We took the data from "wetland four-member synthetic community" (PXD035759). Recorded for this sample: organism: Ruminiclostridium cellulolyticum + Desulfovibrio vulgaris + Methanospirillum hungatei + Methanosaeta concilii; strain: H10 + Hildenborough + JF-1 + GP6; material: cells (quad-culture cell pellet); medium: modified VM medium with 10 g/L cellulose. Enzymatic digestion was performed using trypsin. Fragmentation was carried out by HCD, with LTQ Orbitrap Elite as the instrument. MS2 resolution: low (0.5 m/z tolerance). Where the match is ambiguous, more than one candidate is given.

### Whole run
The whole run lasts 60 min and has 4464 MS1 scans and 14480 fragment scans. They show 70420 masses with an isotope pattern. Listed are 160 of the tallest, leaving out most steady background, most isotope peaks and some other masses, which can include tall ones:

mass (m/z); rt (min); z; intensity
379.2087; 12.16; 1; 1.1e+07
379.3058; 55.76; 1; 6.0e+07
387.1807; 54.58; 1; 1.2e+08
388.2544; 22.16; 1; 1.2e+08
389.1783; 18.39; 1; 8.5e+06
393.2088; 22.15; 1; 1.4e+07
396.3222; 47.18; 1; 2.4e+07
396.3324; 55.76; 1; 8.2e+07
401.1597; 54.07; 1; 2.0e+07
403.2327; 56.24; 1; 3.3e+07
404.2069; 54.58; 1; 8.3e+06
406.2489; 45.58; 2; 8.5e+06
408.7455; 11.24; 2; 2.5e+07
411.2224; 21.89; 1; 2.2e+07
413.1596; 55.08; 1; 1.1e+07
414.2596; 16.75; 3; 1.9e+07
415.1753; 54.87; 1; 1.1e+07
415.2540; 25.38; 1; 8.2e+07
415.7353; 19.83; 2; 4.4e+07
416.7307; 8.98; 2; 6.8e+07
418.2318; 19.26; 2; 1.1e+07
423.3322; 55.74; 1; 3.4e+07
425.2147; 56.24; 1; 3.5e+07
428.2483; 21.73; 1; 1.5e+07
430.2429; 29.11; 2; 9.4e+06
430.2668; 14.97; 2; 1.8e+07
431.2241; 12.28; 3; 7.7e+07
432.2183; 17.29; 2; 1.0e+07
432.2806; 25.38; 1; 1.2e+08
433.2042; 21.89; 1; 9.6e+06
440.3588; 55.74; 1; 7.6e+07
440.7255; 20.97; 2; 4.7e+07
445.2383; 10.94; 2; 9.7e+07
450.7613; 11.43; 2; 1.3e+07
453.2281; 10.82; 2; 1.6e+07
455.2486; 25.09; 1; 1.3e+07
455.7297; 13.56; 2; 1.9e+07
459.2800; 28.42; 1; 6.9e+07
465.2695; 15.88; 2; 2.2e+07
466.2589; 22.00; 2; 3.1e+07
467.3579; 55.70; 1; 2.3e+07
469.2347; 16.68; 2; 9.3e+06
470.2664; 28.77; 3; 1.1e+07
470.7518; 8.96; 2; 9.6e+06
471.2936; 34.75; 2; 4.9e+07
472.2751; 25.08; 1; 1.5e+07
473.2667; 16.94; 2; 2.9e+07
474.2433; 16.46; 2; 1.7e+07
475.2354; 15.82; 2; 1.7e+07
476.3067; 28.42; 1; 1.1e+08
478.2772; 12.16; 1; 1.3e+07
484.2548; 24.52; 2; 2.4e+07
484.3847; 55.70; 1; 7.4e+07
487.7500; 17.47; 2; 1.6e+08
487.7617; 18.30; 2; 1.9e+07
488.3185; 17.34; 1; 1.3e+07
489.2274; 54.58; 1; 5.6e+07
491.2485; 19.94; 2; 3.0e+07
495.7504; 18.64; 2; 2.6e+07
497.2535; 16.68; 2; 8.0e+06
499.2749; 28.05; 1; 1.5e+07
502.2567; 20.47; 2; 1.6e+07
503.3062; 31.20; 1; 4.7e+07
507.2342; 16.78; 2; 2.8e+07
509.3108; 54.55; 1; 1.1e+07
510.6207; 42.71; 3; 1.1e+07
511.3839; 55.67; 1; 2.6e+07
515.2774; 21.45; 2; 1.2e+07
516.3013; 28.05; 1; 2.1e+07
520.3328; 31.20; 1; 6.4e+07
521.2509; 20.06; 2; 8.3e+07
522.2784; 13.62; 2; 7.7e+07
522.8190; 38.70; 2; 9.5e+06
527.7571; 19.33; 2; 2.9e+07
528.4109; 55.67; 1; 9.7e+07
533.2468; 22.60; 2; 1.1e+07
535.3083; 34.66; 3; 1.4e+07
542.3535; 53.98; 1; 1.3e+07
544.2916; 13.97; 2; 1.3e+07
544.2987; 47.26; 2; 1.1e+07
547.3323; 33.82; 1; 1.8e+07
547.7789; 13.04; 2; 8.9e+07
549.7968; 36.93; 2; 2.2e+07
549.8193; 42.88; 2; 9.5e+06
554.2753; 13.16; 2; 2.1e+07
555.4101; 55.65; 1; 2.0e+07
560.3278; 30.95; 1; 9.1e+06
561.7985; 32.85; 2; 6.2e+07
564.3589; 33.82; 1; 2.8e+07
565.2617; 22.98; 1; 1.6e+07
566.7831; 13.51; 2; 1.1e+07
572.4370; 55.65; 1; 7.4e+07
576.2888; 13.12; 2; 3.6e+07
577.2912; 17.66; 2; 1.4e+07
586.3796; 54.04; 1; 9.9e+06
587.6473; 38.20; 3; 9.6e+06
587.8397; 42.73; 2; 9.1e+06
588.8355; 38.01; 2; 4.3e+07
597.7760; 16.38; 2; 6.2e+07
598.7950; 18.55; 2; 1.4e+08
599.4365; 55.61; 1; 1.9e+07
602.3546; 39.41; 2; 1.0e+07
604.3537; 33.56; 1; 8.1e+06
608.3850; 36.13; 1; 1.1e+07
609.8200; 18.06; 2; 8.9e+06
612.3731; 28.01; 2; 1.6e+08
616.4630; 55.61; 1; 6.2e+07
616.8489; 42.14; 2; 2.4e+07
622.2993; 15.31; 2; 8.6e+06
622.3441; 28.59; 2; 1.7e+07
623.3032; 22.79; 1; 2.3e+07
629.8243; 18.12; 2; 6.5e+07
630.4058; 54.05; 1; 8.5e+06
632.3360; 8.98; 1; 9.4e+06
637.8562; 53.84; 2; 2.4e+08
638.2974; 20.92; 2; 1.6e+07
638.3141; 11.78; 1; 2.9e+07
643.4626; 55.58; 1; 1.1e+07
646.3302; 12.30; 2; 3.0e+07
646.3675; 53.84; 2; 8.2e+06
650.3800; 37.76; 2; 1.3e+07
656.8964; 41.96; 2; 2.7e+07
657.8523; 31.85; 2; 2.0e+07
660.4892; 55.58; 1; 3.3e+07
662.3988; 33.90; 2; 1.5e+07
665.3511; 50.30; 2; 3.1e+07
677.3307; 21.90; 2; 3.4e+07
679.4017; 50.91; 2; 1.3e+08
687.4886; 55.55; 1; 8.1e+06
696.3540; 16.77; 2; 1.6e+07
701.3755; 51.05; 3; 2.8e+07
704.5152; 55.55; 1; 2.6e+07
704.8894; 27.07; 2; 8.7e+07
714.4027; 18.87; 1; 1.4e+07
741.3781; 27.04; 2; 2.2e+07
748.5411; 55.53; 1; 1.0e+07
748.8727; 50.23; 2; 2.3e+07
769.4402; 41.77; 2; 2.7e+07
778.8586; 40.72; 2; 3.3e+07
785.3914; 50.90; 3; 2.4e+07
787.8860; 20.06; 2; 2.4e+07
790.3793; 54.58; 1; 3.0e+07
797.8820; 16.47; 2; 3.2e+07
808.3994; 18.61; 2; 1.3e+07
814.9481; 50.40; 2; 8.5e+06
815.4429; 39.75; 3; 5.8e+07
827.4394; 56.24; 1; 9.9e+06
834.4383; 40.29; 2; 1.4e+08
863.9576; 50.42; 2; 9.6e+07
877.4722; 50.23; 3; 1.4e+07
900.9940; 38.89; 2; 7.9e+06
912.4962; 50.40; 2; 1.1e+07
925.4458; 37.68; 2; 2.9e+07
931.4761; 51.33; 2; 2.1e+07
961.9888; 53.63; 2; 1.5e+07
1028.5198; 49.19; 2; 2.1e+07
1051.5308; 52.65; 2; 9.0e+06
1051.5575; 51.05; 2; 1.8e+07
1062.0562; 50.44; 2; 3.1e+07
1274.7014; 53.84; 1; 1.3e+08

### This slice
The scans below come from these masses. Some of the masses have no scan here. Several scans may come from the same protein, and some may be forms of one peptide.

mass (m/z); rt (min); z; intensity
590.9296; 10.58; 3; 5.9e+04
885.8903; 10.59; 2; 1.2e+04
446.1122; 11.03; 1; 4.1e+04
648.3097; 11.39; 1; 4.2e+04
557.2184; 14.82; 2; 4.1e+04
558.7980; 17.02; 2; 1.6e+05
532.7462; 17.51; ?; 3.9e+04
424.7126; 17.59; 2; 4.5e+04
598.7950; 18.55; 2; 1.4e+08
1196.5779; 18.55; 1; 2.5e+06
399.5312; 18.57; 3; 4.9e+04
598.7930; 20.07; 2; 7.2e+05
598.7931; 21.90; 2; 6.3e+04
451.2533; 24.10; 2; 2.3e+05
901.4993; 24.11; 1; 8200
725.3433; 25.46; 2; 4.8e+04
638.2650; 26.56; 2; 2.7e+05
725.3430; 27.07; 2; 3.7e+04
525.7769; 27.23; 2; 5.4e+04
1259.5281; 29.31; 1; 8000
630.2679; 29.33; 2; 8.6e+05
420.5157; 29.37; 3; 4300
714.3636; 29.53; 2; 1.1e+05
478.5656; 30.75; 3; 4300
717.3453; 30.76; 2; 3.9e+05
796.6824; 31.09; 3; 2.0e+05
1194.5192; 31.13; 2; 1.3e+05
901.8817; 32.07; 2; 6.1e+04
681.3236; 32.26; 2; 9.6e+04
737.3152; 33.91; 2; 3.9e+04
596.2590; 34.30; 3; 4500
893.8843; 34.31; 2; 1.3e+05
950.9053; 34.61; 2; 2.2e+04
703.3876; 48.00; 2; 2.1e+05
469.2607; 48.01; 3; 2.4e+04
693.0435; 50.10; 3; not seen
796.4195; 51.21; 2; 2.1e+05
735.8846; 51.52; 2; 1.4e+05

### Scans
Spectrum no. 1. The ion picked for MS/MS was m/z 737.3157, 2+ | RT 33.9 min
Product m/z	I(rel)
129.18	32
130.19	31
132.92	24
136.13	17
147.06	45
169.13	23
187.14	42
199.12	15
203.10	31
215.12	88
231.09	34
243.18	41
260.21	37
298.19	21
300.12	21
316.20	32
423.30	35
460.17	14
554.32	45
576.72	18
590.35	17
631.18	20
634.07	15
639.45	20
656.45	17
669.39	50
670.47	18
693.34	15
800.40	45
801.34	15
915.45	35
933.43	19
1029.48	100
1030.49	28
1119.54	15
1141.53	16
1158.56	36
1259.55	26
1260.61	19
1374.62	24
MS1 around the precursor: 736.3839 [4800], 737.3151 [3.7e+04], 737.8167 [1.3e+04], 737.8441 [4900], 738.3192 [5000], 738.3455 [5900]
Proposed peptide: VDTENDMDMYLK - 99%
Ions assigned: y8 = 1029.48 | b2 = 215.12 | y5 = 669.39 | y4 = 554.32 | y6 = 800.40 | y1 = 147.06 | a2 = 187.14 | y2-17 = 243.18 | y2 = 260.21 | y9 = 1158.56 | y3 = 423.30 | y7 = 915.45 | b3 = 316.20 | y1-18 = 129.18 | y8 M+1 = 1030.49 | y10 = 1259.55 | y11 = 1374.62 | b3-18 = 298.19 | y10 M+1 = 1260.61 | y5 M+1 = 670.47 | immonium Y = 136.13 | y9-17 = 1141.53 | y6 M+1 = 801.34

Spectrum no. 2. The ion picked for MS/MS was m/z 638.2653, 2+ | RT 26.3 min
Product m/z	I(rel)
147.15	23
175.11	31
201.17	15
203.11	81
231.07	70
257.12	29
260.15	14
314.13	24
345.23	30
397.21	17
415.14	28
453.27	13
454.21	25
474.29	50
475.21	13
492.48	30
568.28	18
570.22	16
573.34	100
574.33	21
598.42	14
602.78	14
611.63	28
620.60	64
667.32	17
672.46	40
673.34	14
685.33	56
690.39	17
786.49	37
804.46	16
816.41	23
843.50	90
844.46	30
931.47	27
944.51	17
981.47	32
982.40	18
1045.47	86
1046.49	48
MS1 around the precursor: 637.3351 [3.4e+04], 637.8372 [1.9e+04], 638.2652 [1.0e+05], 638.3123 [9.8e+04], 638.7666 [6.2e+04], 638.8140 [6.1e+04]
Proposed peptide: TENDMDM[Oxidation]YLK - 99%
Ions assigned: y8 = 1045.47 | a2 = 203.11 | b2 = 231.07 | y5 = 685.33 | y8 M+1 = 1046.49 | b3 = 345.23 | y7 = 931.47 | y1 = 147.15 | y6 = 816.41 | y5-18 = 667.32 | y4 = 570.22 | y2 = 260.15

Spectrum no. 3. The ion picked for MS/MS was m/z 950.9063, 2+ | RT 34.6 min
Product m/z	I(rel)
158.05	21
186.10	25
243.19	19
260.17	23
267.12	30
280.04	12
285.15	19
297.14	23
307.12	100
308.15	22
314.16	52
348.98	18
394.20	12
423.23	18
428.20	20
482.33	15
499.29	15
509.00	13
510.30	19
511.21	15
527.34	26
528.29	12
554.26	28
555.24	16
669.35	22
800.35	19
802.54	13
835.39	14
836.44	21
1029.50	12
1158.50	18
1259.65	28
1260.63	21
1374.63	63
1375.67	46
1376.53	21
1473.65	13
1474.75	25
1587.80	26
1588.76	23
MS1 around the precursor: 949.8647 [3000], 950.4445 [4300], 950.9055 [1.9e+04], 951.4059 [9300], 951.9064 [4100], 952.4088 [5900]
Compared with scan 1, this peptide measures about 427.18 Da heavier. The peaks in common include that scan's y3, y4, y5, y6, y8, y9, y10 and y11.
Proposed peptide: NAQNVDTENDMDMYLK - 99%
Ions assigned: y11 = 1374.63 | b3 = 314.16 | y11 M+1 = 1375.67 | y4 = 554.26 | y10 = 1259.65 | y13 = 1587.80 | b5 = 527.34 | b2 = 186.10 | b3-17 = 297.14 | y2 = 260.17 | y13 M+1 = 1588.76 | y5 = 669.35 | y10 M+1 = 1260.63 | a2 = 158.05 | b4 = 428.20 | y2-17 = 243.19 | y6 = 800.35 | b5-17 = 510.30 | y3 = 423.23 | y9 = 1158.50 | a5 = 499.29 | y12 = 1473.65 | y8 = 1029.50 | b5 M+1 = 528.29

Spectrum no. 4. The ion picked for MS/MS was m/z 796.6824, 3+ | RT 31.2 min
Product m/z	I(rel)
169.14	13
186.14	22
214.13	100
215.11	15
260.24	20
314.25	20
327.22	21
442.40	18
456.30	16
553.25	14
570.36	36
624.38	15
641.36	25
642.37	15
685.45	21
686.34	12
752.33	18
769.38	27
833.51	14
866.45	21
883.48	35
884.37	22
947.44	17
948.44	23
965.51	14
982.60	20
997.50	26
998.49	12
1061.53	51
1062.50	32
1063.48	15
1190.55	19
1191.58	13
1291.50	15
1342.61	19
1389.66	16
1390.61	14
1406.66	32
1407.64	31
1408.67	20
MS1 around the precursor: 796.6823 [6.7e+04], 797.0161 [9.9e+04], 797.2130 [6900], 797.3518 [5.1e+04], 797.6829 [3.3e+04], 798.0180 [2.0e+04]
Proposed peptide: VNIENAQNVDTENDM[Oxidation]DM[Oxidation]YLK - 99%
Ions assigned: b2 = 214.13 | y8 = 1061.53 | y4 or b5 = 570.36 | b8 = 883.48 | y11 = 1406.66 | y8 M+1 = 1062.50 | y11 M+1 = 1407.64 | b7 = 769.38 | b6 = 641.36 | b8 M+1 = 884.37 | a2 = 186.14 | b3 = 327.22 | b8-17 = 866.45 | y5 = 685.45 | b9 = 982.60 | y2 = 260.24 | y9 = 1190.55 | b8^2 = 442.40 | b7-17 = 752.33 | y7 = 947.44 | b4 = 456.30 | y10 = 1291.50 | b6-17 = 624.38 | b5-17 or y4-17 = 553.25 | b9-17 = 965.51 | y9 M+1 = 1191.58

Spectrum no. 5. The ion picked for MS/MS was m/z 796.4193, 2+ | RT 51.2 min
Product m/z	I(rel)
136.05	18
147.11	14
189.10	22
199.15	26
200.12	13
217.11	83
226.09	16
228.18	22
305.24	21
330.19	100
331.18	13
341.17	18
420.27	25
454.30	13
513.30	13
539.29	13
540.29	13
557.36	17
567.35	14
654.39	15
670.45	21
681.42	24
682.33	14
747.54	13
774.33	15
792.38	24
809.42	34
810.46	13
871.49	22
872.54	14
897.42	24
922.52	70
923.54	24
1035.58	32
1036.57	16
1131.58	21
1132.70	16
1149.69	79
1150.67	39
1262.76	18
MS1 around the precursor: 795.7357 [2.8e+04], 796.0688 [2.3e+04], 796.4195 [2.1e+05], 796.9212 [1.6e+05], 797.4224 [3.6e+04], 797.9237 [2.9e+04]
Proposed peptide: SELINLIQNFDGTK - 99%
Ions assigned: b3 = 330.19 | b2 = 217.11 | y10 = 1149.69 | y8 = 922.52 | y10 M+1 = 1150.67 | y7 = 809.42 | y9 = 1035.58 | b2-18 = 199.15 | y4 = 420.27 | y8 M+1 = 923.54 | y6 = 681.42 | y7-17 = 792.38 | a2 = 189.10 | y3 = 305.24 | b6 = 670.45 | y10-18 = 1131.58 | y11 = 1262.76 | b5 = 557.36 | y10-18 M+1 = 1132.70 | y9 M+1 = 1036.57 | y5 = 567.35 | y1 = 147.11 | b5-17 = 540.29 | b5-18 = 539.29 | y7 M+1 = 810.46

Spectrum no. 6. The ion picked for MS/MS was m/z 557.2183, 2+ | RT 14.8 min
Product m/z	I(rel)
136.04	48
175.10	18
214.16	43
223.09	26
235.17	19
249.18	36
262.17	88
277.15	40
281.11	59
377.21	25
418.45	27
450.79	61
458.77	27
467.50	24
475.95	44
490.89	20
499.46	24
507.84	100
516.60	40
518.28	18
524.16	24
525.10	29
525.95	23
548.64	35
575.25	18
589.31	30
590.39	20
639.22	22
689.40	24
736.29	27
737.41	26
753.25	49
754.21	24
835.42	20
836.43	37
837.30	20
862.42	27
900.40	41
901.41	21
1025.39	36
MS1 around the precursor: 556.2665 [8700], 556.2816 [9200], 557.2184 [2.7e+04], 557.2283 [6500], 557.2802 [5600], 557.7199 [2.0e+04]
Proposed peptide: VNM[Oxidation]NDM[Oxidation]DSR - 99%
Ions assigned: y8^2 = 507.84 | y2 = 262.17 | y7^2 = 450.79 | y6 = 753.25 | b2 = 214.16 | y7 = 900.40 | prec-18^2 = 548.64 | y6-17 = 736.29 | y3 = 377.21 | y4 = 524.16 | y6 M+1 = 754.21 | y5 = 639.22 | y7 M+1 = 901.41 | y1 = 175.10

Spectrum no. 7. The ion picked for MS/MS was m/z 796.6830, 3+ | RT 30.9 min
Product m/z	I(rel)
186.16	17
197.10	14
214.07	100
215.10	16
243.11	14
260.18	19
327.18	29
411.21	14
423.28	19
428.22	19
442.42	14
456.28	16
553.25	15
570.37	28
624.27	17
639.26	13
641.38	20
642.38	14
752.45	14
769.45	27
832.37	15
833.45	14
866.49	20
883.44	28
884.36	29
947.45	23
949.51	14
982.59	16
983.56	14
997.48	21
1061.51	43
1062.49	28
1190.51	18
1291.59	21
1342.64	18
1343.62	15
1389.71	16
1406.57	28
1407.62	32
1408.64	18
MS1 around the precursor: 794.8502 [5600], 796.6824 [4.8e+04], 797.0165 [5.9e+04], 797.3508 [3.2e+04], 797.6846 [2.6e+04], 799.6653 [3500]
Same precursor as scan 4 and at about the same time. Shared peaks include that scan's b8^2, b9, y2, y7, y8, y9, y10 and y11.
Proposed peptide: VNIENAQNVDTENDM[Oxidation]DM[Oxidation]YLK - 99%
Ions assigned: b2 = 214.07 | y8 = 1061.51 | b3 = 327.18 | y11 = 1406.57 | b8 = 883.44 | y8 M+1 = 1062.49 | y4 or b5 = 570.37 | b7 = 769.45 | y7 = 947.45 | y10 = 1291.59 | b6 = 641.38 | b8-17 = 866.49 | y2 = 260.18 | y3 = 423.28 | y9 = 1190.51 | b6-17 = 624.27 | a2 = 186.16 | b9 = 982.59 | b4 = 456.28 | b5-17 or y4-17 = 553.25 | y6 = 832.37 | b7-17 = 752.45 | b8^2 = 442.42 | b2-17 = 197.10

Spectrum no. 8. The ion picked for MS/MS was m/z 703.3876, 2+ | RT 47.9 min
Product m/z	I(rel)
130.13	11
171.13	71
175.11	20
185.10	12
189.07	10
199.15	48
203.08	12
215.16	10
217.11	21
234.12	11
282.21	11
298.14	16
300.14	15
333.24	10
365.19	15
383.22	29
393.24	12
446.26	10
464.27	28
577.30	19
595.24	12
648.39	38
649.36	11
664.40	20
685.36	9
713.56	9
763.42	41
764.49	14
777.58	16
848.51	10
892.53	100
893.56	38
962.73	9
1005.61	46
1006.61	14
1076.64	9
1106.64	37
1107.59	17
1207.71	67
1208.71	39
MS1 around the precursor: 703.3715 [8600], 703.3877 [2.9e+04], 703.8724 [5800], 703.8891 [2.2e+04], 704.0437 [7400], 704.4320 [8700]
Proposed peptide: VVTTIEDAIAFAR - 99%
Ions assigned: y8 = 892.53 | a2 = 171.13 | y11 = 1207.71 | b2 = 199.15 | y9 = 1005.61 | y7 = 763.42 | y11 M+1 = 1208.71 | y6 = 648.39 | y8 M+1 = 893.56 | y10 = 1106.64 | b4-18 = 383.22 | y4 = 464.27 | y1 = 175.11 | y5 = 577.30 | y10 M+1 = 1107.59 | b3 = 300.14 | y7 M+1 = 764.49 | y9 M+1 = 1006.61 | y3 = 393.24 | b3-18 = 282.21 | y6 M+1 = 649.36 | y4-18 = 446.26

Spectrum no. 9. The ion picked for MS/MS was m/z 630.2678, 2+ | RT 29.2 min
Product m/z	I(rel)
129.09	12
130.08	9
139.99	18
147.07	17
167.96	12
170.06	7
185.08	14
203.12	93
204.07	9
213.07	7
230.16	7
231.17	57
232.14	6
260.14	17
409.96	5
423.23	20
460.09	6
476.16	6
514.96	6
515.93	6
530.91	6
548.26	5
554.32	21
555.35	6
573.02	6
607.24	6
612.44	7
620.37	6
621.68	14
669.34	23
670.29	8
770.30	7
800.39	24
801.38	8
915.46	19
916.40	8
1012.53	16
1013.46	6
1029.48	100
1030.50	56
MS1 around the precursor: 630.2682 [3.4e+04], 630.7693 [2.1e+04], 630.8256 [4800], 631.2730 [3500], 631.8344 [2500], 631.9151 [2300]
Relative to scan 2, the neutral mass is about 16.00 Da lighter. The peaks in common include that scan's b2, y1 and y2. Shifted by that mass: scan 2's y4 to 554.32, y5 to 669.34, y6 to 800.39, y7 to 915.46, y8 to 1029.48.
Proposed peptide: TENDMDMYLK - 99%
Ions assigned: y8 = 1029.48 | a2 = 203.12 | b2 = 231.17 | y8 M+1 = 1030.50 | y6 = 800.39 | y5 = 669.34 | y4 = 554.32 | y3 = 423.23 | y7 = 915.46 | y1 = 147.07 | y2 = 260.14 | y1-18 = 129.09 | y7 M+1 = 916.40 | y6 M+1 = 801.38 | y5 M+1 = 670.29 | b2-18 = 213.07 | b4 = 460.09 | y4 M+1 = 555.35

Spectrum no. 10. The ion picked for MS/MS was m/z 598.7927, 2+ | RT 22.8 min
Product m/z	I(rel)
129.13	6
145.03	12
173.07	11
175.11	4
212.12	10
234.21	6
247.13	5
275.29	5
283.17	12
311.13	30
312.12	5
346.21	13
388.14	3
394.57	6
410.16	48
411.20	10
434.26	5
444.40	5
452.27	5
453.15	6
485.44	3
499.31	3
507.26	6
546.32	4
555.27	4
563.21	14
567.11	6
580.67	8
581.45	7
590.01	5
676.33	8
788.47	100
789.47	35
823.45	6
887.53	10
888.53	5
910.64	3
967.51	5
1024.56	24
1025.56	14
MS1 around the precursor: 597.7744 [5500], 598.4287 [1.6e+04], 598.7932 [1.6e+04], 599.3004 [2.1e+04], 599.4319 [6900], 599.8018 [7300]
Proposed peptide: ATGGSFIEAESK - 99%
Ions assigned: y10 = 1024.56 | y5 = 563.21 | y10 M+1 = 1025.56 | a5 or y3-17 = 346.21 | a2 = 145.03 | b2 = 173.07 | b3-18 = 212.12 | y6 = 676.33 | y1-18 = 129.13 | y2 = 234.21 | y7 = 823.45 | y4 = 434.26 | prec-18^2 = 590.01 | y9 = 967.51 | y5-17 = 546.32

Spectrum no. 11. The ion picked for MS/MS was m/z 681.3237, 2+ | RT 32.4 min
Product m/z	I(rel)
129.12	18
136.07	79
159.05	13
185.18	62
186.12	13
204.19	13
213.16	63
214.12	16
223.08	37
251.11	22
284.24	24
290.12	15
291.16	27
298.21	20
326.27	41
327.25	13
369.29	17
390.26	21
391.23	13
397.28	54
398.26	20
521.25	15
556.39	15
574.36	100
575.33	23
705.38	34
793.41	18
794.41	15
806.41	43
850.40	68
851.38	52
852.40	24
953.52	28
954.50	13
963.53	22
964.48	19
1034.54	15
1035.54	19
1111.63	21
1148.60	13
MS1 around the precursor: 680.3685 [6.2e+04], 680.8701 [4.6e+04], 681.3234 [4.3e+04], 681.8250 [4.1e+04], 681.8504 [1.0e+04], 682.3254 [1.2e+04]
Proposed peptide: YSGTFTMPSVSGK - 99%
Ions assigned: y6 = 574.36 | y8 = 806.41 | a2 = 223.08 | y7 = 705.38 | y9 = 953.52 | y3 = 291.16 | y6 M+1 = 575.33 | b2 = 251.11 | y11 = 1111.63 | y4 = 390.26 | y1-18 = 129.12 | b3-18 = 290.12 | y9 M+1 = 954.50 | y2 = 204.19

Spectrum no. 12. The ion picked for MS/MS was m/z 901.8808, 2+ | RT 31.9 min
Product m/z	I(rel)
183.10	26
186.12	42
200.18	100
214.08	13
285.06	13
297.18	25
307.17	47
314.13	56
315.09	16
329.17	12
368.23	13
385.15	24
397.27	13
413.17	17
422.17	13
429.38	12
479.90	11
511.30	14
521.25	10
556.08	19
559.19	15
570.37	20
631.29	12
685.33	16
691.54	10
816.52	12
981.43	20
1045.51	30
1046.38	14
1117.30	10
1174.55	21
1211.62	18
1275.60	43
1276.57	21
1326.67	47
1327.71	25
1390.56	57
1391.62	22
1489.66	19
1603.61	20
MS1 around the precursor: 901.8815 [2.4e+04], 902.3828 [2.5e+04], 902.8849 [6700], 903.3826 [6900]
Against scan 2, this peptide measures about 527.23 Da heavier. Recurring here: that scan's y4, y5, y6 and y8.
Proposed peptide: AQNVDTENDMDM[Oxidation]YLK - 98%
Ions assigned: b2 = 200.18 | y11 = 1390.56 | b3 = 314.13 | y10 = 1275.60 | y8 = 1045.51 | b2-17 = 183.10 | b3-17 = 297.18 | y11 M+1 = 1391.62 | y9 = 1174.55 | y10 M+1 = 1276.57 | y4 = 570.37 | y13 = 1603.61 | y12 = 1489.66 | b4 = 413.17 | y5 = 685.33 | y8 M+1 = 1046.38 | b5-17 = 511.30 | y6 = 816.52

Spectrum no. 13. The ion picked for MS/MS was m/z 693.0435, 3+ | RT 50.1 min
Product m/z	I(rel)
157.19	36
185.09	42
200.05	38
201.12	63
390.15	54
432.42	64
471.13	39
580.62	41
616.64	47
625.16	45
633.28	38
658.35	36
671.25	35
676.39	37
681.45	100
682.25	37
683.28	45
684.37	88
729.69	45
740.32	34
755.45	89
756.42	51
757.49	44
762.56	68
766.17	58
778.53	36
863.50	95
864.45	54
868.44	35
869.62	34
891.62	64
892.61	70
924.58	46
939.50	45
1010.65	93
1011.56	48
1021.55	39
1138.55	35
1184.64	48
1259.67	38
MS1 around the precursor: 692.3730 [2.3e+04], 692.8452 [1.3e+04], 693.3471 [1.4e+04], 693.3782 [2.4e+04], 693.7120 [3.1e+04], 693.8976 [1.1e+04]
Proposed peptide: LDKGEVLLAQFTENTSAIK - 90%
Ions assigned: y8 = 863.50 | y9 = 1010.65 | b7 = 755.45 | y7 = 762.56 | y8^2 = 432.42 | a2 = 201.12 | y8 M+1 = 864.45 | b7 M+1 = 756.42 | y9 M+1 = 1011.56 | b9 = 939.50 | y6 = 633.28 | b12^2 = 658.35 | b8 = 868.44 | y10 = 1138.55

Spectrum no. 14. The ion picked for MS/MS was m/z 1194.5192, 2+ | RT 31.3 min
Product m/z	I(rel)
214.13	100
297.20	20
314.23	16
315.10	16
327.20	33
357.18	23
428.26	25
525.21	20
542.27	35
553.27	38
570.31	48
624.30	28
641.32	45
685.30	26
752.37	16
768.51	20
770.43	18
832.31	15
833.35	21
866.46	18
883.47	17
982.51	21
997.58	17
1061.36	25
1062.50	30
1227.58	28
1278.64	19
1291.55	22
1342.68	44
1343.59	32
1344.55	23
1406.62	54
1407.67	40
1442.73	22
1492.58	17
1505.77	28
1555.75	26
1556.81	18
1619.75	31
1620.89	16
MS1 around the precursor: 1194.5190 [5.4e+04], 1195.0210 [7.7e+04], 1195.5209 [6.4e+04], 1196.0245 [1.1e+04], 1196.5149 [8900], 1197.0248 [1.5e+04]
Same neutral mass as scan 4, at another charge and at about the same time. Recurring here: scan 4's b3, b6, b8, b9, y5, y8, y10 and y11.
Proposed peptide: VNIENAQNVDTENDM[Oxidation]DM[Oxidation]YLK - 99%
Ions assigned: b2 = 214.13 | y11 = 1406.62 | y4 or b5 = 570.31 | b6 = 641.32 | y11 M+1 = 1407.67 | b5-17 or y4-17 = 553.27 | a5 = 542.27 | b3 = 327.20 | y13 = 1619.75 | b6-17 = 624.30 | y12 = 1505.77 | y5 = 685.30 | a4 = 428.26 | y8 = 1061.36 | y10 = 1291.55 | b9 = 982.51 | b8-17 = 866.46 | b8 = 883.47 | y13 M+1 = 1620.89 | b7-17 = 752.37 | y6 = 832.31

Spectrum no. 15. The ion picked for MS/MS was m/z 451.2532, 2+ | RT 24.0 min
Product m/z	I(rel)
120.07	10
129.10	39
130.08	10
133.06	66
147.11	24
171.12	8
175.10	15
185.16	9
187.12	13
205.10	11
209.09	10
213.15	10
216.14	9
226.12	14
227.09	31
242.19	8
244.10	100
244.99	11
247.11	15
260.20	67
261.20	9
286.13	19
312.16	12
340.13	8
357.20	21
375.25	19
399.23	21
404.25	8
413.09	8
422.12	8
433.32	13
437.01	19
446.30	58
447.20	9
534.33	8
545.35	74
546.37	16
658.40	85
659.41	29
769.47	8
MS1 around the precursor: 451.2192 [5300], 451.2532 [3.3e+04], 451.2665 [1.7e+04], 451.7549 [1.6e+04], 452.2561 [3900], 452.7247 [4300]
Proposed peptide: DQLVADLK - 99%
Ions assigned: b2 = 244.10 | y6 = 658.40 | y5 = 545.35 | y2 = 260.20 | y4 = 446.30 | y1-18 = 129.10 | b2-17 = 227.09 | y6 M+1 = 659.41 | y1 = 147.11 | b3 = 357.20 | y3 = 375.25 | y5 M+1 = 546.37 | b2-18 = 226.12 | y4 M+1 = 447.20 | a2 = 216.14 | b3-17 = 340.13 | y2-18 = 242.19 | y7-17 = 769.47

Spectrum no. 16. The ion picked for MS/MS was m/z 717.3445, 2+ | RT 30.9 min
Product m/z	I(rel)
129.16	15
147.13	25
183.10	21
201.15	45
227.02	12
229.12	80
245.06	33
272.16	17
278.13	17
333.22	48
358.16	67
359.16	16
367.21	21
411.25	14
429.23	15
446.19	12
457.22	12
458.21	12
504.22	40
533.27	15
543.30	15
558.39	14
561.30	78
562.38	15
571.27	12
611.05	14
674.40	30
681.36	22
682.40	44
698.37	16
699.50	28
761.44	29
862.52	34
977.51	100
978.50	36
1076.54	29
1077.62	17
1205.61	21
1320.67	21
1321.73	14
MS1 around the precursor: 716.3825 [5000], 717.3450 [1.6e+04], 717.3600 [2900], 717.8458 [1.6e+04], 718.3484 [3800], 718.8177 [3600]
Proposed peptide: LDEVDTSLGPEMK - 99%
Ions assigned: y9 = 977.51 | b2 = 229.12 | y5 = 561.30 | b3 = 358.16 | a2 = 201.15 | y4 = 504.22 | y9 M+1 = 978.50 | y8 = 862.52 | y6 = 674.40 | y10 = 1076.54 | y7 = 761.44 | y1 = 147.13 | y12 = 1320.67 | y11 = 1205.61 | y2 = 278.13 | y10 M+1 = 1077.62 | b3 M+1 = 359.16 | y5 M+1 = 562.38 | y5-18 = 543.30 | y1-18 = 129.16 | a4 = 429.23 | y12 M+1 = 1321.73 | b4 = 457.22

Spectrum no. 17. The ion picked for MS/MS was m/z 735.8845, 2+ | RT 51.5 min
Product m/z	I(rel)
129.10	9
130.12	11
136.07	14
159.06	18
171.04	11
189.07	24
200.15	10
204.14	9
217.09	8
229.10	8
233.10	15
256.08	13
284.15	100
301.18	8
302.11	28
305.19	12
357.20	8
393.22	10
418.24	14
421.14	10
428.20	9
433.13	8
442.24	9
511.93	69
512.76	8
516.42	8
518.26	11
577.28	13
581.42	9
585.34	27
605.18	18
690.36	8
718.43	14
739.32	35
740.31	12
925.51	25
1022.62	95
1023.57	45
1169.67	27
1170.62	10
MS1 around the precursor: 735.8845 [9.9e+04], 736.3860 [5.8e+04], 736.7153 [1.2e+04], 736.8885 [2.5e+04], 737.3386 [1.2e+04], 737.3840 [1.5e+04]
Proposed peptide: STIFPWSAYLTGK - 99%
Ions assigned: b3-18 = 284.15 | y9 = 1022.62 | y9^2 = 511.93 | y9 M+1 = 1023.57 | y7 = 739.32 | b3 = 302.11 | y10^2 = 585.34 | y10 = 1169.67 | y8 = 925.51 | b2 = 189.07 | immonium W = 159.06 | y4 = 418.24 | immonium Y = 136.07 | y7 M+1 = 740.31 | y3 = 305.19 | a5 = 518.26 | b2-18 = 171.04 | y1-17 = 130.12 | a4 = 421.14 | y10 M+1 = 1170.62 | y5 = 581.42 | y1-18 = 129.10 | y2 = 204.14

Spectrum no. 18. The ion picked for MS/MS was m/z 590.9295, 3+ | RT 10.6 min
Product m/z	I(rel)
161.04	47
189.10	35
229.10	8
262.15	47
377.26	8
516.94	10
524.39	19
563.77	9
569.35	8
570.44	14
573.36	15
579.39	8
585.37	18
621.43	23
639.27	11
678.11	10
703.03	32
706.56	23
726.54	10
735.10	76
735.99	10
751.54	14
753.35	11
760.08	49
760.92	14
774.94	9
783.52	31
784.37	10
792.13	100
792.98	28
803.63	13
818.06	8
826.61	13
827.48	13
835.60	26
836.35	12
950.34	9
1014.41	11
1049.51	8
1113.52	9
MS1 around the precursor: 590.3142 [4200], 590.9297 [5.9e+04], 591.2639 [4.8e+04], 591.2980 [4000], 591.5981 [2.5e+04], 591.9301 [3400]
Against scan 6, the neutral mass is about 657.34 Da heavier. Recurring here: scan 6's y2, y3, y4, y5 and y6.
Proposed peptide: TSNGGIKVNM[Oxidation]NDM[Oxidation]DSR - 99%
Ions assigned: y14^2 = 792.13 | y13^2 = 735.10 | a2 = 161.04 | y2 = 262.15 | b2 = 189.10 | y15^2 = 835.60 | y10^2 = 621.43 | y12^2 = 706.56 | y4 = 524.39 | y15-18^2 = 826.61 | y8 = 1014.41 | y5 = 639.27 | y6 = 753.35 | y11^2 = 678.11 | y9 = 1113.52 | y3 = 377.26

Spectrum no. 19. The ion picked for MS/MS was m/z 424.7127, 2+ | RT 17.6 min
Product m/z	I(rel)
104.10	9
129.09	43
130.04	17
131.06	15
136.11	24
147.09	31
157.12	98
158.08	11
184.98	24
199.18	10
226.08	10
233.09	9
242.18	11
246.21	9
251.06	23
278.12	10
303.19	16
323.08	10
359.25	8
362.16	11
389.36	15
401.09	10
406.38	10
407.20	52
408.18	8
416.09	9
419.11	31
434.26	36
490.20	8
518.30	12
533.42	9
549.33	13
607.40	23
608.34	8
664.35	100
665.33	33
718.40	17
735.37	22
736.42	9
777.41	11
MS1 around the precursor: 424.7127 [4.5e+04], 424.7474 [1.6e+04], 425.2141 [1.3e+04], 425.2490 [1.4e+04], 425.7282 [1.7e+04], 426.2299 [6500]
Proposed peptide: ALDDMGVK - 99%
Ions assigned: y6 = 664.35 | a2 = 157.12 | y1-18 = 129.09 | y4 = 434.26 | y6 M+1 = 665.33 | y1 = 147.09 | y3 = 303.19 | y7^2 = 389.36 | y5 = 549.33 | y7 = 777.41 | immonium M = 104.10 | y2 = 246.21

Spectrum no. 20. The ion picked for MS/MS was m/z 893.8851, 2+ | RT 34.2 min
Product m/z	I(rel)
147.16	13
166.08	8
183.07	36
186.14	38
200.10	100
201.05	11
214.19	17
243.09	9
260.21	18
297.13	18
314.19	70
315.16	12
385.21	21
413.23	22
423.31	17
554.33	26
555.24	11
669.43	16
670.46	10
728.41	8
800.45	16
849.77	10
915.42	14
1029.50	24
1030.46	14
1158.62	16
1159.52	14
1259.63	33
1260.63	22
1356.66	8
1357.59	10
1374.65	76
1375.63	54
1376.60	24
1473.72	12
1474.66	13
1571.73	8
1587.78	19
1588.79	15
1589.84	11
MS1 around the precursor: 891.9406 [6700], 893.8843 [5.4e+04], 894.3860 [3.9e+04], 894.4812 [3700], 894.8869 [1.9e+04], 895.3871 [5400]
Against scan 12, the neutral mass is about 15.99 Da lighter. Recurring here: that scan's b2, b3 and b4. Shifted by that mass: that scan's y4 to 554.33, y5 to 669.43, y6 to 800.45, y8 to 1029.50, y9 to 1158.62.
Proposed peptide: AQNVDTENDMDMYLK - 99%
Ions assigned: b2 = 200.10 | y11 = 1374.65 | b3 = 314.19 | y11 M+1 = 1375.63 | b2-17 = 183.07 | y10 = 1259.63 | y4 = 554.33 | y8 = 1029.50 | b4 = 413.23 | y10 M+1 = 1260.63 | a4 = 385.21 | y13 = 1587.78 | b3-17 = 297.13 | y2 = 260.21 | y3 = 423.31 | y9 = 1158.62 | y5 = 669.43 | y6 = 800.45 | y13 M+1 = 1588.79 | y9 M+1 = 1159.52 | y7 = 915.42 | y8 M+1 = 1030.46 | y12 M+1 = 1474.66 | y1 = 147.16 | y12 = 1473.72 | y4 M+1 = 555.24 | y11-17 = 1357.59 | y11-18 = 1356.66 | y12-18^2 = 728.41

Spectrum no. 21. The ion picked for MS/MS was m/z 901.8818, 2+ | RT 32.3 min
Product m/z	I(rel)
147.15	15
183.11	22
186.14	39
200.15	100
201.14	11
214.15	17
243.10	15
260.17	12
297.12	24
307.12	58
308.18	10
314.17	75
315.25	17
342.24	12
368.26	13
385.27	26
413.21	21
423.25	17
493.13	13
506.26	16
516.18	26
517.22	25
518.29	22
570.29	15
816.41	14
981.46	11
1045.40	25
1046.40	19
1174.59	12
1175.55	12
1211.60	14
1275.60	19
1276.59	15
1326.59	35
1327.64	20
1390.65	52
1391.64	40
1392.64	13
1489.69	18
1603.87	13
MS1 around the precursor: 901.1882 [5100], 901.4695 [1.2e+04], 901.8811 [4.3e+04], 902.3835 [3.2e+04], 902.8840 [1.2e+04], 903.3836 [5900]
The same precursor as scan 12 and at about the same time. Shared peaks include that scan's y4, y6, y8, y9, y10, y11, y12 and y13.
Proposed peptide: AQNVDTENDMDM[Oxidation]YLK - 90% / AQNVDTENDM[Oxidation]DMYLK - 10%
Ions assigned, taking the likeliest candidate: b2 = 200.15 | b3 = 314.17 | y11 = 1390.65 | y11 M+1 = 1391.64 | a4 = 385.27 | y8 = 1045.40 | b3-17 = 297.12 | b2-17 = 183.11 | b4 = 413.21 | y8 M+1 = 1046.40 | y10 = 1275.60 | y12 = 1489.69 | y3 = 423.25 | y4 = 570.29 | y2-17 = 243.10 | y1 = 147.15 | y10 M+1 = 1276.59 | y6 = 816.41 | y13 = 1603.87 | y9 = 1174.59 | y2 = 260.17

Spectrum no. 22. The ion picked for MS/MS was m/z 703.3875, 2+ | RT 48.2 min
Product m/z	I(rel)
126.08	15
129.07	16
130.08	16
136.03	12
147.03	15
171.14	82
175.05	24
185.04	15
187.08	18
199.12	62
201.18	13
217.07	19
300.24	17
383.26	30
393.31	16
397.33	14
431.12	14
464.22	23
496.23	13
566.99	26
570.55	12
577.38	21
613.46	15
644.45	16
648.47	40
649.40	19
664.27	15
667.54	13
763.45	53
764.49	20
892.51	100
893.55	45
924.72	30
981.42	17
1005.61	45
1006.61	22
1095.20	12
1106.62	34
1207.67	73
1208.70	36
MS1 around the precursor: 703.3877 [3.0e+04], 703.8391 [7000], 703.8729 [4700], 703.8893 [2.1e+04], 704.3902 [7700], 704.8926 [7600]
Same precursor as scan 8 and at about the same time. Shared peaks include that scan's y4, y5, y6, y7, y8, y9, y10 and y11.
Proposed peptide: VVTTIEDAIAFAR - 99%
Ions assigned: y8 = 892.51 | a2 = 171.14 | y11 = 1207.67 | b2 = 199.12 | y7 = 763.45 | y9 = 1005.61 | y8 M+1 = 893.55 | y6 = 648.47 | y11 M+1 = 1208.70 | y10 = 1106.62 | b4-18 = 383.26 | y1 = 175.05 | y4 = 464.22 | y9 M+1 = 1006.61 | y5 = 577.38 | y7 M+1 = 764.49 | y6 M+1 = 649.40 | b3 = 300.24 | y3 = 393.31 | b5-18 = 496.23

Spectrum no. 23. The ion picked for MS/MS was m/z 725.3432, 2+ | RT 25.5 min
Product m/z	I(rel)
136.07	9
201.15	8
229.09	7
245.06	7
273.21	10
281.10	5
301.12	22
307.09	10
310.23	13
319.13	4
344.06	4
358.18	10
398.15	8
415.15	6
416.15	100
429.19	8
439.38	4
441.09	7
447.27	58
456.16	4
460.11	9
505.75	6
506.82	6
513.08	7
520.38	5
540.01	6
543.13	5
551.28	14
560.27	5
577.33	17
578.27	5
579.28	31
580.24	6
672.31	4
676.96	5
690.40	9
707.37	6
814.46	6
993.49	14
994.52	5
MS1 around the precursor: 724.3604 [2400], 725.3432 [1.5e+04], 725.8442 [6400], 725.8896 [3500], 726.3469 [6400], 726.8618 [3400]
Compared with scan 16, this peptide measures about 16.00 Da heavier. Recurring here: that scan's b2 and b3. Shifted by that mass: scan 16's y4 to 520.38, y5 to 577.33, y6 to 690.40, y9 to 993.49.
Proposed peptide: LDEVDTSLGPEM[Oxidation]K - 90%
Ions assigned: y5 = 577.33 | y9 = 993.49 | b3 = 358.18 | y6 = 690.40 | a2 = 201.15 | a4 = 429.19 | b2 = 229.09 | y5 M+1 = 578.27 | y9 M+1 = 994.52 | y4 = 520.38 | y5-17 = 560.27 | y6-18 = 672.31 | b4-18 = 439.38

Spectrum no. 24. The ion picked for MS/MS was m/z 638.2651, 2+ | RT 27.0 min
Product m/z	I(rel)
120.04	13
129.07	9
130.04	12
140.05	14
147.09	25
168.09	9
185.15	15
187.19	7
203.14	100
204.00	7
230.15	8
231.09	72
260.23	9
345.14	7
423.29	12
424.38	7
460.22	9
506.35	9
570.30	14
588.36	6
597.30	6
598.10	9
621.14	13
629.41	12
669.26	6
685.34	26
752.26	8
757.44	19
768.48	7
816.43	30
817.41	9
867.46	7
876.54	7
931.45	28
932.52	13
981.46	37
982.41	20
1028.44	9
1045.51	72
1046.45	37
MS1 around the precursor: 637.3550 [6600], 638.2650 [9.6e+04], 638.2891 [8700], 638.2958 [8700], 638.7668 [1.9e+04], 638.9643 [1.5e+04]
The same precursor as scan 2. Recurring here: that scan's b3, y1, y2, y4, y5, y6, y7 and y8.
Proposed peptide: TENDMDM[Oxidation]YLK - 95%
Ions assigned: a2 = 203.14 | y8 = 1045.51 | b2 = 231.09 | y8 M+1 = 1046.45 | y6 = 816.43 | y7 = 931.45 | y5 = 685.34 | y1 = 147.09 | y4 = 570.30 | y7 M+1 = 932.52 | prec-18^2 = 629.41 | y3 = 423.29 | y1-17 = 130.04 | y1-18 = 129.07 | y8-17 = 1028.44 | y2 = 260.23 | y6 M+1 = 817.41 | b4 = 460.22 | b3 = 345.14

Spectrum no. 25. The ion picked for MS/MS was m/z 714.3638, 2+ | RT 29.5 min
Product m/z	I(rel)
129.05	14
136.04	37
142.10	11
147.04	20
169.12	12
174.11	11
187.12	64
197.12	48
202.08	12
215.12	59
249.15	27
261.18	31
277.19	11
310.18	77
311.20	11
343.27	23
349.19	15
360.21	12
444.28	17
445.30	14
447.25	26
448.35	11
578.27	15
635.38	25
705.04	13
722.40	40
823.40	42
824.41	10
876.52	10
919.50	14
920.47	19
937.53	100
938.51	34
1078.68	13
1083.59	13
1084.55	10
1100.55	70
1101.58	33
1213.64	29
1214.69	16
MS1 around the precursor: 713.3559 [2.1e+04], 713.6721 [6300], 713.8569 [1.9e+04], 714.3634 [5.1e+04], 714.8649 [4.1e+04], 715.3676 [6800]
Proposed peptide: LTLYNTSGMSVNK - 99%
Ions assigned: y9 = 937.53 | b3-18 = 310.18 | y10 = 1100.55 | a2 = 187.12 | b2 = 215.12 | b2-18 = 197.12 | y8 = 823.40 | y7 = 722.40 | immonium Y = 136.04 | y9 M+1 = 938.51 | y10 M+1 = 1101.58 | y2 = 261.18 | y11 = 1213.64 | y4 = 447.25 | y6 = 635.38 | y3-17 = 343.27 | y1 = 147.04 | y9-17 = 920.47 | y11 M+1 = 1214.69 | y5 = 578.27 | y9-18 = 919.50 | y1-18 = 129.05 | y10-17 = 1083.59 | y3 = 360.21 | y4 M+1 = 448.35 | y10-17 M+1 = 1084.55 | y8 M+1 = 824.41

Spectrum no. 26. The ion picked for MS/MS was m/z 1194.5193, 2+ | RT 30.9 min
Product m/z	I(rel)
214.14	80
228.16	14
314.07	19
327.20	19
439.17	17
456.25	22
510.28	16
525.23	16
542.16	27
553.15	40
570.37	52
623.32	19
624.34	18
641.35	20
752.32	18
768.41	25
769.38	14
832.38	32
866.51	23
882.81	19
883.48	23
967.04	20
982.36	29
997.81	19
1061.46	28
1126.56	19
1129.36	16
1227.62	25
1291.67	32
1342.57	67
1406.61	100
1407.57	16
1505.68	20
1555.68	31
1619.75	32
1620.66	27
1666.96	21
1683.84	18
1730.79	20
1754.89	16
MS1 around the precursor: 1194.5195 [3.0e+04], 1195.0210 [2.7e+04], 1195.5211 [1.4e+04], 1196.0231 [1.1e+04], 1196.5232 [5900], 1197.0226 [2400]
The same precursor as scan 14 and at about the same time. Recurring here: that scan's b8, b9, y6, y8, y10, y11, y12 and y13.
Proposed peptide: VNIENAQNVDTENDM[Oxidation]DM[Oxidation]YLK - 99%
Ions assigned: y11 = 1406.61 | b2 = 214.14 | y4 or b5 = 570.37 | y6 = 832.38 | y10 = 1291.67 | y13 = 1619.75 | b9 = 982.36 | y8 = 1061.46 | y13 M+1 = 1620.66 | b8 = 883.48 | b8-17 = 866.51 | b4 = 456.25 | y14-17 = 1730.79 | b6 = 641.35 | y12 = 1505.68 | y16^2 = 967.04 | b6-18 = 623.32 | b3 = 327.20 | b7-17 = 752.32 | b4-17 = 439.17 | y11 M+1 = 1407.57

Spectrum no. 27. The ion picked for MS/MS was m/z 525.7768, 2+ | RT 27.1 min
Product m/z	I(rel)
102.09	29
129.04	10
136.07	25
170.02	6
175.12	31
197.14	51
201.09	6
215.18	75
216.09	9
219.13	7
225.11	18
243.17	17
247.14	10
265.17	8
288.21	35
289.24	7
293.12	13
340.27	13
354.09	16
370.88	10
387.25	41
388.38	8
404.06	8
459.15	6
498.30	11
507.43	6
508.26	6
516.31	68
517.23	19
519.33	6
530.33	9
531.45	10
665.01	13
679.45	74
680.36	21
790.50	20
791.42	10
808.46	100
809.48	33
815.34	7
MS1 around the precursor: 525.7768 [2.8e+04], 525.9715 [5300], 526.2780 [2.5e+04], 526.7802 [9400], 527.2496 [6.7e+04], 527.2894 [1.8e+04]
Proposed peptide: EIEYEVIR - 99%
Ions assigned: y6 = 808.46 | a2 = 215.18 | y5 = 679.45 | y4 = 516.31 | y3 = 387.25 | y2 = 288.21 | y6 M+1 = 809.48 | y1 = 175.12 | a1 = 102.09 | immonium Y = 136.07 | y5 M+1 = 680.36 | y6-18 = 790.50 | b2-18 = 225.11 | b2 = 243.17 | b3-18 = 354.09 | y5^2 = 340.27 | y4-18 = 498.30 | y3 M+1 = 388.38

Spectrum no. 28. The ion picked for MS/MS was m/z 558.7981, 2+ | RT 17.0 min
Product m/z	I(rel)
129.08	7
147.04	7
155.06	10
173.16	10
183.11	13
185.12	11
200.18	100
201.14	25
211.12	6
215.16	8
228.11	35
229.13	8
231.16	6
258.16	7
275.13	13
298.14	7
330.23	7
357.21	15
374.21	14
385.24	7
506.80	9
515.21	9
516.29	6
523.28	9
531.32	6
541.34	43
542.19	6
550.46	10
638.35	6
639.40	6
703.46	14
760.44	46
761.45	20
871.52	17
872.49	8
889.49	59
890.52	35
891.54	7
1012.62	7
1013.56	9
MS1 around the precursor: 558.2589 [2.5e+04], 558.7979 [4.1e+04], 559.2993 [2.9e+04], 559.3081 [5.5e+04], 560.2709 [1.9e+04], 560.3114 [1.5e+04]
Proposed peptide: NLEGSEIVQK - 99%
Ions assigned: a2 = 200.18 | y8 = 889.49 | y7 = 760.44 | b2 = 228.11 | y8 M+1 = 890.52 | y7 M+1 = 761.45 | y8-18 = 871.52 | b3 = 357.21 | y6 = 703.46 | y3 = 374.21 | y2 = 275.13 | y1 = 147.04 | y1-18 = 129.08 | y2-17 = 258.16 | b2-17 = 211.12

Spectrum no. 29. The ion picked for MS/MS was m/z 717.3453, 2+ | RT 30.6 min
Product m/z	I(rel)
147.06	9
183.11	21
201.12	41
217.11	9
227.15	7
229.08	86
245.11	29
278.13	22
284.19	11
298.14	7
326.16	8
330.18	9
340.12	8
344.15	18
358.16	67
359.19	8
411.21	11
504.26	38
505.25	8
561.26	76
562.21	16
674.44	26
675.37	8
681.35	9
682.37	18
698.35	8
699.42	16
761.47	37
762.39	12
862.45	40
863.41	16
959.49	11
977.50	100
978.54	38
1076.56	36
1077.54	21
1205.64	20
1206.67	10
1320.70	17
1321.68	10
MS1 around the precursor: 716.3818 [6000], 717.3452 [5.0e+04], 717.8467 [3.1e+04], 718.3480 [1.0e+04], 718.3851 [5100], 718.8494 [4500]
Same precursor as scan 16 and at about the same time. Shared peaks include that scan's y5, y6, y7, y8, y9, y10, y11 and y12.
Proposed peptide: LDEVDTSLGPEMK - 99%
Ions assigned: y9 = 977.50 | b2 = 229.08 | y5 = 561.26 | b3 = 358.16 | a2 = 201.12 | y8 = 862.45 | y4 = 504.26 | y9 M+1 = 978.54 | y7 = 761.47 | y10 = 1076.56 | y6 = 674.44 | y2 = 278.13 | y10 M+1 = 1077.54 | y11 = 1205.64 | y12 = 1320.70 | y5 M+1 = 562.21 | y8 M+1 = 863.41 | y7 M+1 = 762.39 | y9-18 = 959.49 | y11 M+1 = 1206.67 | y12 M+1 = 1321.68 | y1 = 147.06 | a3 = 330.18 | y6 M+1 = 675.37 | b3 M+1 = 359.19 | b3-18 = 340.12 | y4 M+1 = 505.25

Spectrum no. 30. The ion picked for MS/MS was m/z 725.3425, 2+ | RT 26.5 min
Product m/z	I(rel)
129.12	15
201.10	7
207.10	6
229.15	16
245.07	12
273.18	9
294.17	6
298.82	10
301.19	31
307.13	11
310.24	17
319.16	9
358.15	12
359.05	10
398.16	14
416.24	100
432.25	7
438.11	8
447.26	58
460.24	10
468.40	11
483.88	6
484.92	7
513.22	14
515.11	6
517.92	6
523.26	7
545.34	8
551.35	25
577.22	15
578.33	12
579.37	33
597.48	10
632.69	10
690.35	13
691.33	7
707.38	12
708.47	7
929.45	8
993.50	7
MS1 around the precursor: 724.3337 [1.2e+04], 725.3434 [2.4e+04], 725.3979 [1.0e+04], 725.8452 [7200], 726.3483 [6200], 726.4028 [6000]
Same precursor as scan 23. The peaks in common include scan 23's b2, b3, y5, y6 and y9.
Proposed peptide: LDEVDTSLGPEM[Oxidation]K - 90%
Ions assigned: b2 = 229.15 | y5 = 577.22 | y1-18 = 129.12 | y6 = 690.35 | b3 = 358.15 | y6 M+1 = 691.33 | y9 = 993.50 | a2 = 201.10 | y2 = 294.17

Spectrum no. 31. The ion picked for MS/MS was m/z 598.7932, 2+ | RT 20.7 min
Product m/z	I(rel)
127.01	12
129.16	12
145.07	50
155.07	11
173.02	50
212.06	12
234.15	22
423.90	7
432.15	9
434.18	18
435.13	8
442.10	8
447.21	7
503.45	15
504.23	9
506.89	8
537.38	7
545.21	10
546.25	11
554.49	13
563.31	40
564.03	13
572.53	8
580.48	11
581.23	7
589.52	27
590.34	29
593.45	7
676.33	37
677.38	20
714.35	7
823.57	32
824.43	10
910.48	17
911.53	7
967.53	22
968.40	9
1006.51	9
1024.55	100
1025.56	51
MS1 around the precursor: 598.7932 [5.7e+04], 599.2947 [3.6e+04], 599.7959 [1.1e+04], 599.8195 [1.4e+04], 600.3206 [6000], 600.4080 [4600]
The same precursor as scan 10, but 2 min earlier. Recurring here: scan 10's b2, y2, y4, y5, y6, y7, y9 and y10.
Proposed peptide: ATGGSFIEAESK - 99%
Ions assigned: y10 = 1024.55 | y10 M+1 = 1025.56 | b2 = 173.02 | a2 = 145.07 | y5 = 563.31 | y6 = 676.33 | y7 = 823.57 | y9 = 967.53 | y2 = 234.15 | y6 M+1 = 677.38 | y4 = 434.18 | y8 = 910.48 | y11-18^2 = 554.49 | b3-18 = 212.06 | y1-18 = 129.16 | y5-17 = 546.25 | b2-18 = 155.07 | y7 M+1 = 824.43 | y5-18 = 545.21 | y10-18 = 1006.51 | y9 M+1 = 968.40 | y8 M+1 = 911.53

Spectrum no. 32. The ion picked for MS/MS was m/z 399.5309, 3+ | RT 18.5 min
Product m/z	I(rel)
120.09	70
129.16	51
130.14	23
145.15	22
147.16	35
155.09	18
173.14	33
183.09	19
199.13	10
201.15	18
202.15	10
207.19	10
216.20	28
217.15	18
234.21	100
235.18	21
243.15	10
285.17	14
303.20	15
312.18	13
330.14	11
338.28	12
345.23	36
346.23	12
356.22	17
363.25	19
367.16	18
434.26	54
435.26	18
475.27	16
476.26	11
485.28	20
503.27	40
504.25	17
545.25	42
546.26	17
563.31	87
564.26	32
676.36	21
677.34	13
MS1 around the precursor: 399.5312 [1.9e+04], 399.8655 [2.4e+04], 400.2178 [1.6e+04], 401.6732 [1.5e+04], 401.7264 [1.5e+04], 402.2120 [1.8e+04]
The same neutral mass as scan 10, in a different charge state, but 4 min earlier. Recurring here: scan 10's b2, y2, y4, y5 and y6.
Proposed peptide: ATGGSFIEAESK - 99%
Ions assigned: y2 = 234.21 | y5 = 563.31 | immonium F = 120.09 | y4 = 434.26 | y1-18 = 129.16 | b6-18 = 503.27 | y3-18 = 345.23 | y1 = 147.16 | b2 = 173.14 | y5 M+1 = 564.26 | y2-18 = 216.20 | a2 = 145.15 | y6 = 676.36 | y3 = 363.25 | y4 M+1 = 435.26 | b2-18 = 155.09 | b6-18 M+1 = 504.25 | b5-18 = 356.22

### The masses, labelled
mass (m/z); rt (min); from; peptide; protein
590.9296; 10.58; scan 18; TSNGGIKVNM[Oxidation]NDM[Oxidation]DSR; Uncharacterized protein (B8I561)
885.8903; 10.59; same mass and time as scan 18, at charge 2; TSNGGIKVNM[Oxidation]NDM[Oxidation]DSR; Uncharacterized protein (B8I561)
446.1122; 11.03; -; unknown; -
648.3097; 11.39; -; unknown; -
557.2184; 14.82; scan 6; VNM[Oxidation]NDM[Oxidation]DSR; Uncharacterized protein (B8I561)
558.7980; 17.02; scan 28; NLEGSEIVQK; carB
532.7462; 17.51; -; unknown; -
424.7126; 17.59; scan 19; ALDDMGVK; carB
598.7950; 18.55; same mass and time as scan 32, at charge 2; ATGGSFIEAESK; Uncharacterized protein (B8I561)
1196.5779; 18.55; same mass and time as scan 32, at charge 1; ATGGSFIEAESK; Uncharacterized protein (B8I561)
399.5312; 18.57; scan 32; ATGGSFIEAESK; Uncharacterized protein (B8I561)
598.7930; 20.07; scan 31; ATGGSFIEAESK; Uncharacterized protein (B8I561)
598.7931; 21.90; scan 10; ATGGSFIEAESK; Uncharacterized protein (B8I561)
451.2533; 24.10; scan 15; DQLVADLK; MurNAc-LAA domain-containing protein (B8I4Q9)
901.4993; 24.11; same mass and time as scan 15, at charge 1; DQLVADLK; MurNAc-LAA domain-containing protein (B8I4Q9)
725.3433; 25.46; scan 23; LDEVDTSLGPEM[Oxidation]K; carB
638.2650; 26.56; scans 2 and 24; TENDMDM[Oxidation]YLK; Uncharacterized protein (B8I561)
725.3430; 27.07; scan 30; LDEVDTSLGPEM[Oxidation]K; carB
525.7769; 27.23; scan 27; EIEYEVIR; carB
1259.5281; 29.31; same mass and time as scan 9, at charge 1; TENDMDMYLK; Uncharacterized protein (B8I561)
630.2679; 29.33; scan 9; TENDMDMYLK; Uncharacterized protein (B8I561)
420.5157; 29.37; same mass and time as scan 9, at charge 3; TENDMDMYLK; Uncharacterized protein (B8I561)
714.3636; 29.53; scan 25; LTLYNTSGMSVNK; MurNAc-LAA domain-containing protein (B8I4Q9)
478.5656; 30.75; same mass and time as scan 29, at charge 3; LDEVDTSLGPEMK; carB
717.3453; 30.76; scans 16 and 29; LDEVDTSLGPEMK; carB
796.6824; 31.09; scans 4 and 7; VNIENAQNVDTENDM[Oxidation]DM[Oxidation]YLK; Uncharacterized protein (B8I561)
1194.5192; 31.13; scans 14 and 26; VNIENAQNVDTENDM[Oxidation]DM[Oxidation]YLK; Uncharacterized protein (B8I561)
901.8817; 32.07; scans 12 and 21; AQNVDTENDMDM[Oxidation]YLK; Uncharacterized protein (B8I561)
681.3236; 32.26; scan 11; YSGTFTMPSVSGK; MurNAc-LAA domain-containing protein (B8I4Q9)
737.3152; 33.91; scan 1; VDTENDMDMYLK; Uncharacterized protein (B8I561)
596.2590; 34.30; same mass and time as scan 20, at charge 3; AQNVDTENDMDMYLK; Uncharacterized protein (B8I561)
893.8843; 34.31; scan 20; AQNVDTENDMDMYLK; Uncharacterized protein (B8I561)
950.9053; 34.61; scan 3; NAQNVDTENDMDMYLK; Uncharacterized protein (B8I561)
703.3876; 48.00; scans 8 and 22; VVTTIEDAIAFAR; carB
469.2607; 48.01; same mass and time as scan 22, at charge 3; VVTTIEDAIAFAR; carB
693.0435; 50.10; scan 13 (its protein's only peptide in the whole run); LDKGEVLLAQFTENTSAIK; Transcription attenuation protein MtrB (B8I1Y8) (rests on one peptide)
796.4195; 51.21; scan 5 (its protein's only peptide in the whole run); SELINLIQNFDGTK; Butirosin biosynthesis protein H N-terminal domain-containing protein (B8I671) (rests on one peptide)
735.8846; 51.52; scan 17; STIFPWSAYLTGK; MurNAc-LAA domain-containing protein (B8I4Q9)

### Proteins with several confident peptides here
- Scans 1, 2, 3, 4, 6, 7, 9, 10, 12, 14, 18, 20, 21, 24, 26, 31 and 32: 8 peptides of Uncharacterized protein (Ccel_0254, B8I561). These scans cover residues 301-336 and 365-376 of its 400 residues.
- Scans 8, 16, 19, 22, 23, 27, 28, 29 and 30: 5 peptides of Carbamoyl phosphate synthase large chain (carB, B8I773). These scans cover residues 148-160, 215-222, 414-423, 648-655 and 896-908 of its 1071 residues.
- Scans 11, 15, 17 and 25: 4 peptides of MurNAc-LAA domain-containing protein (Ccel_2221, B8I4Q9). These scans cover residues 104-116, 583-595, 736-748 and 926-933 of its 997 residues.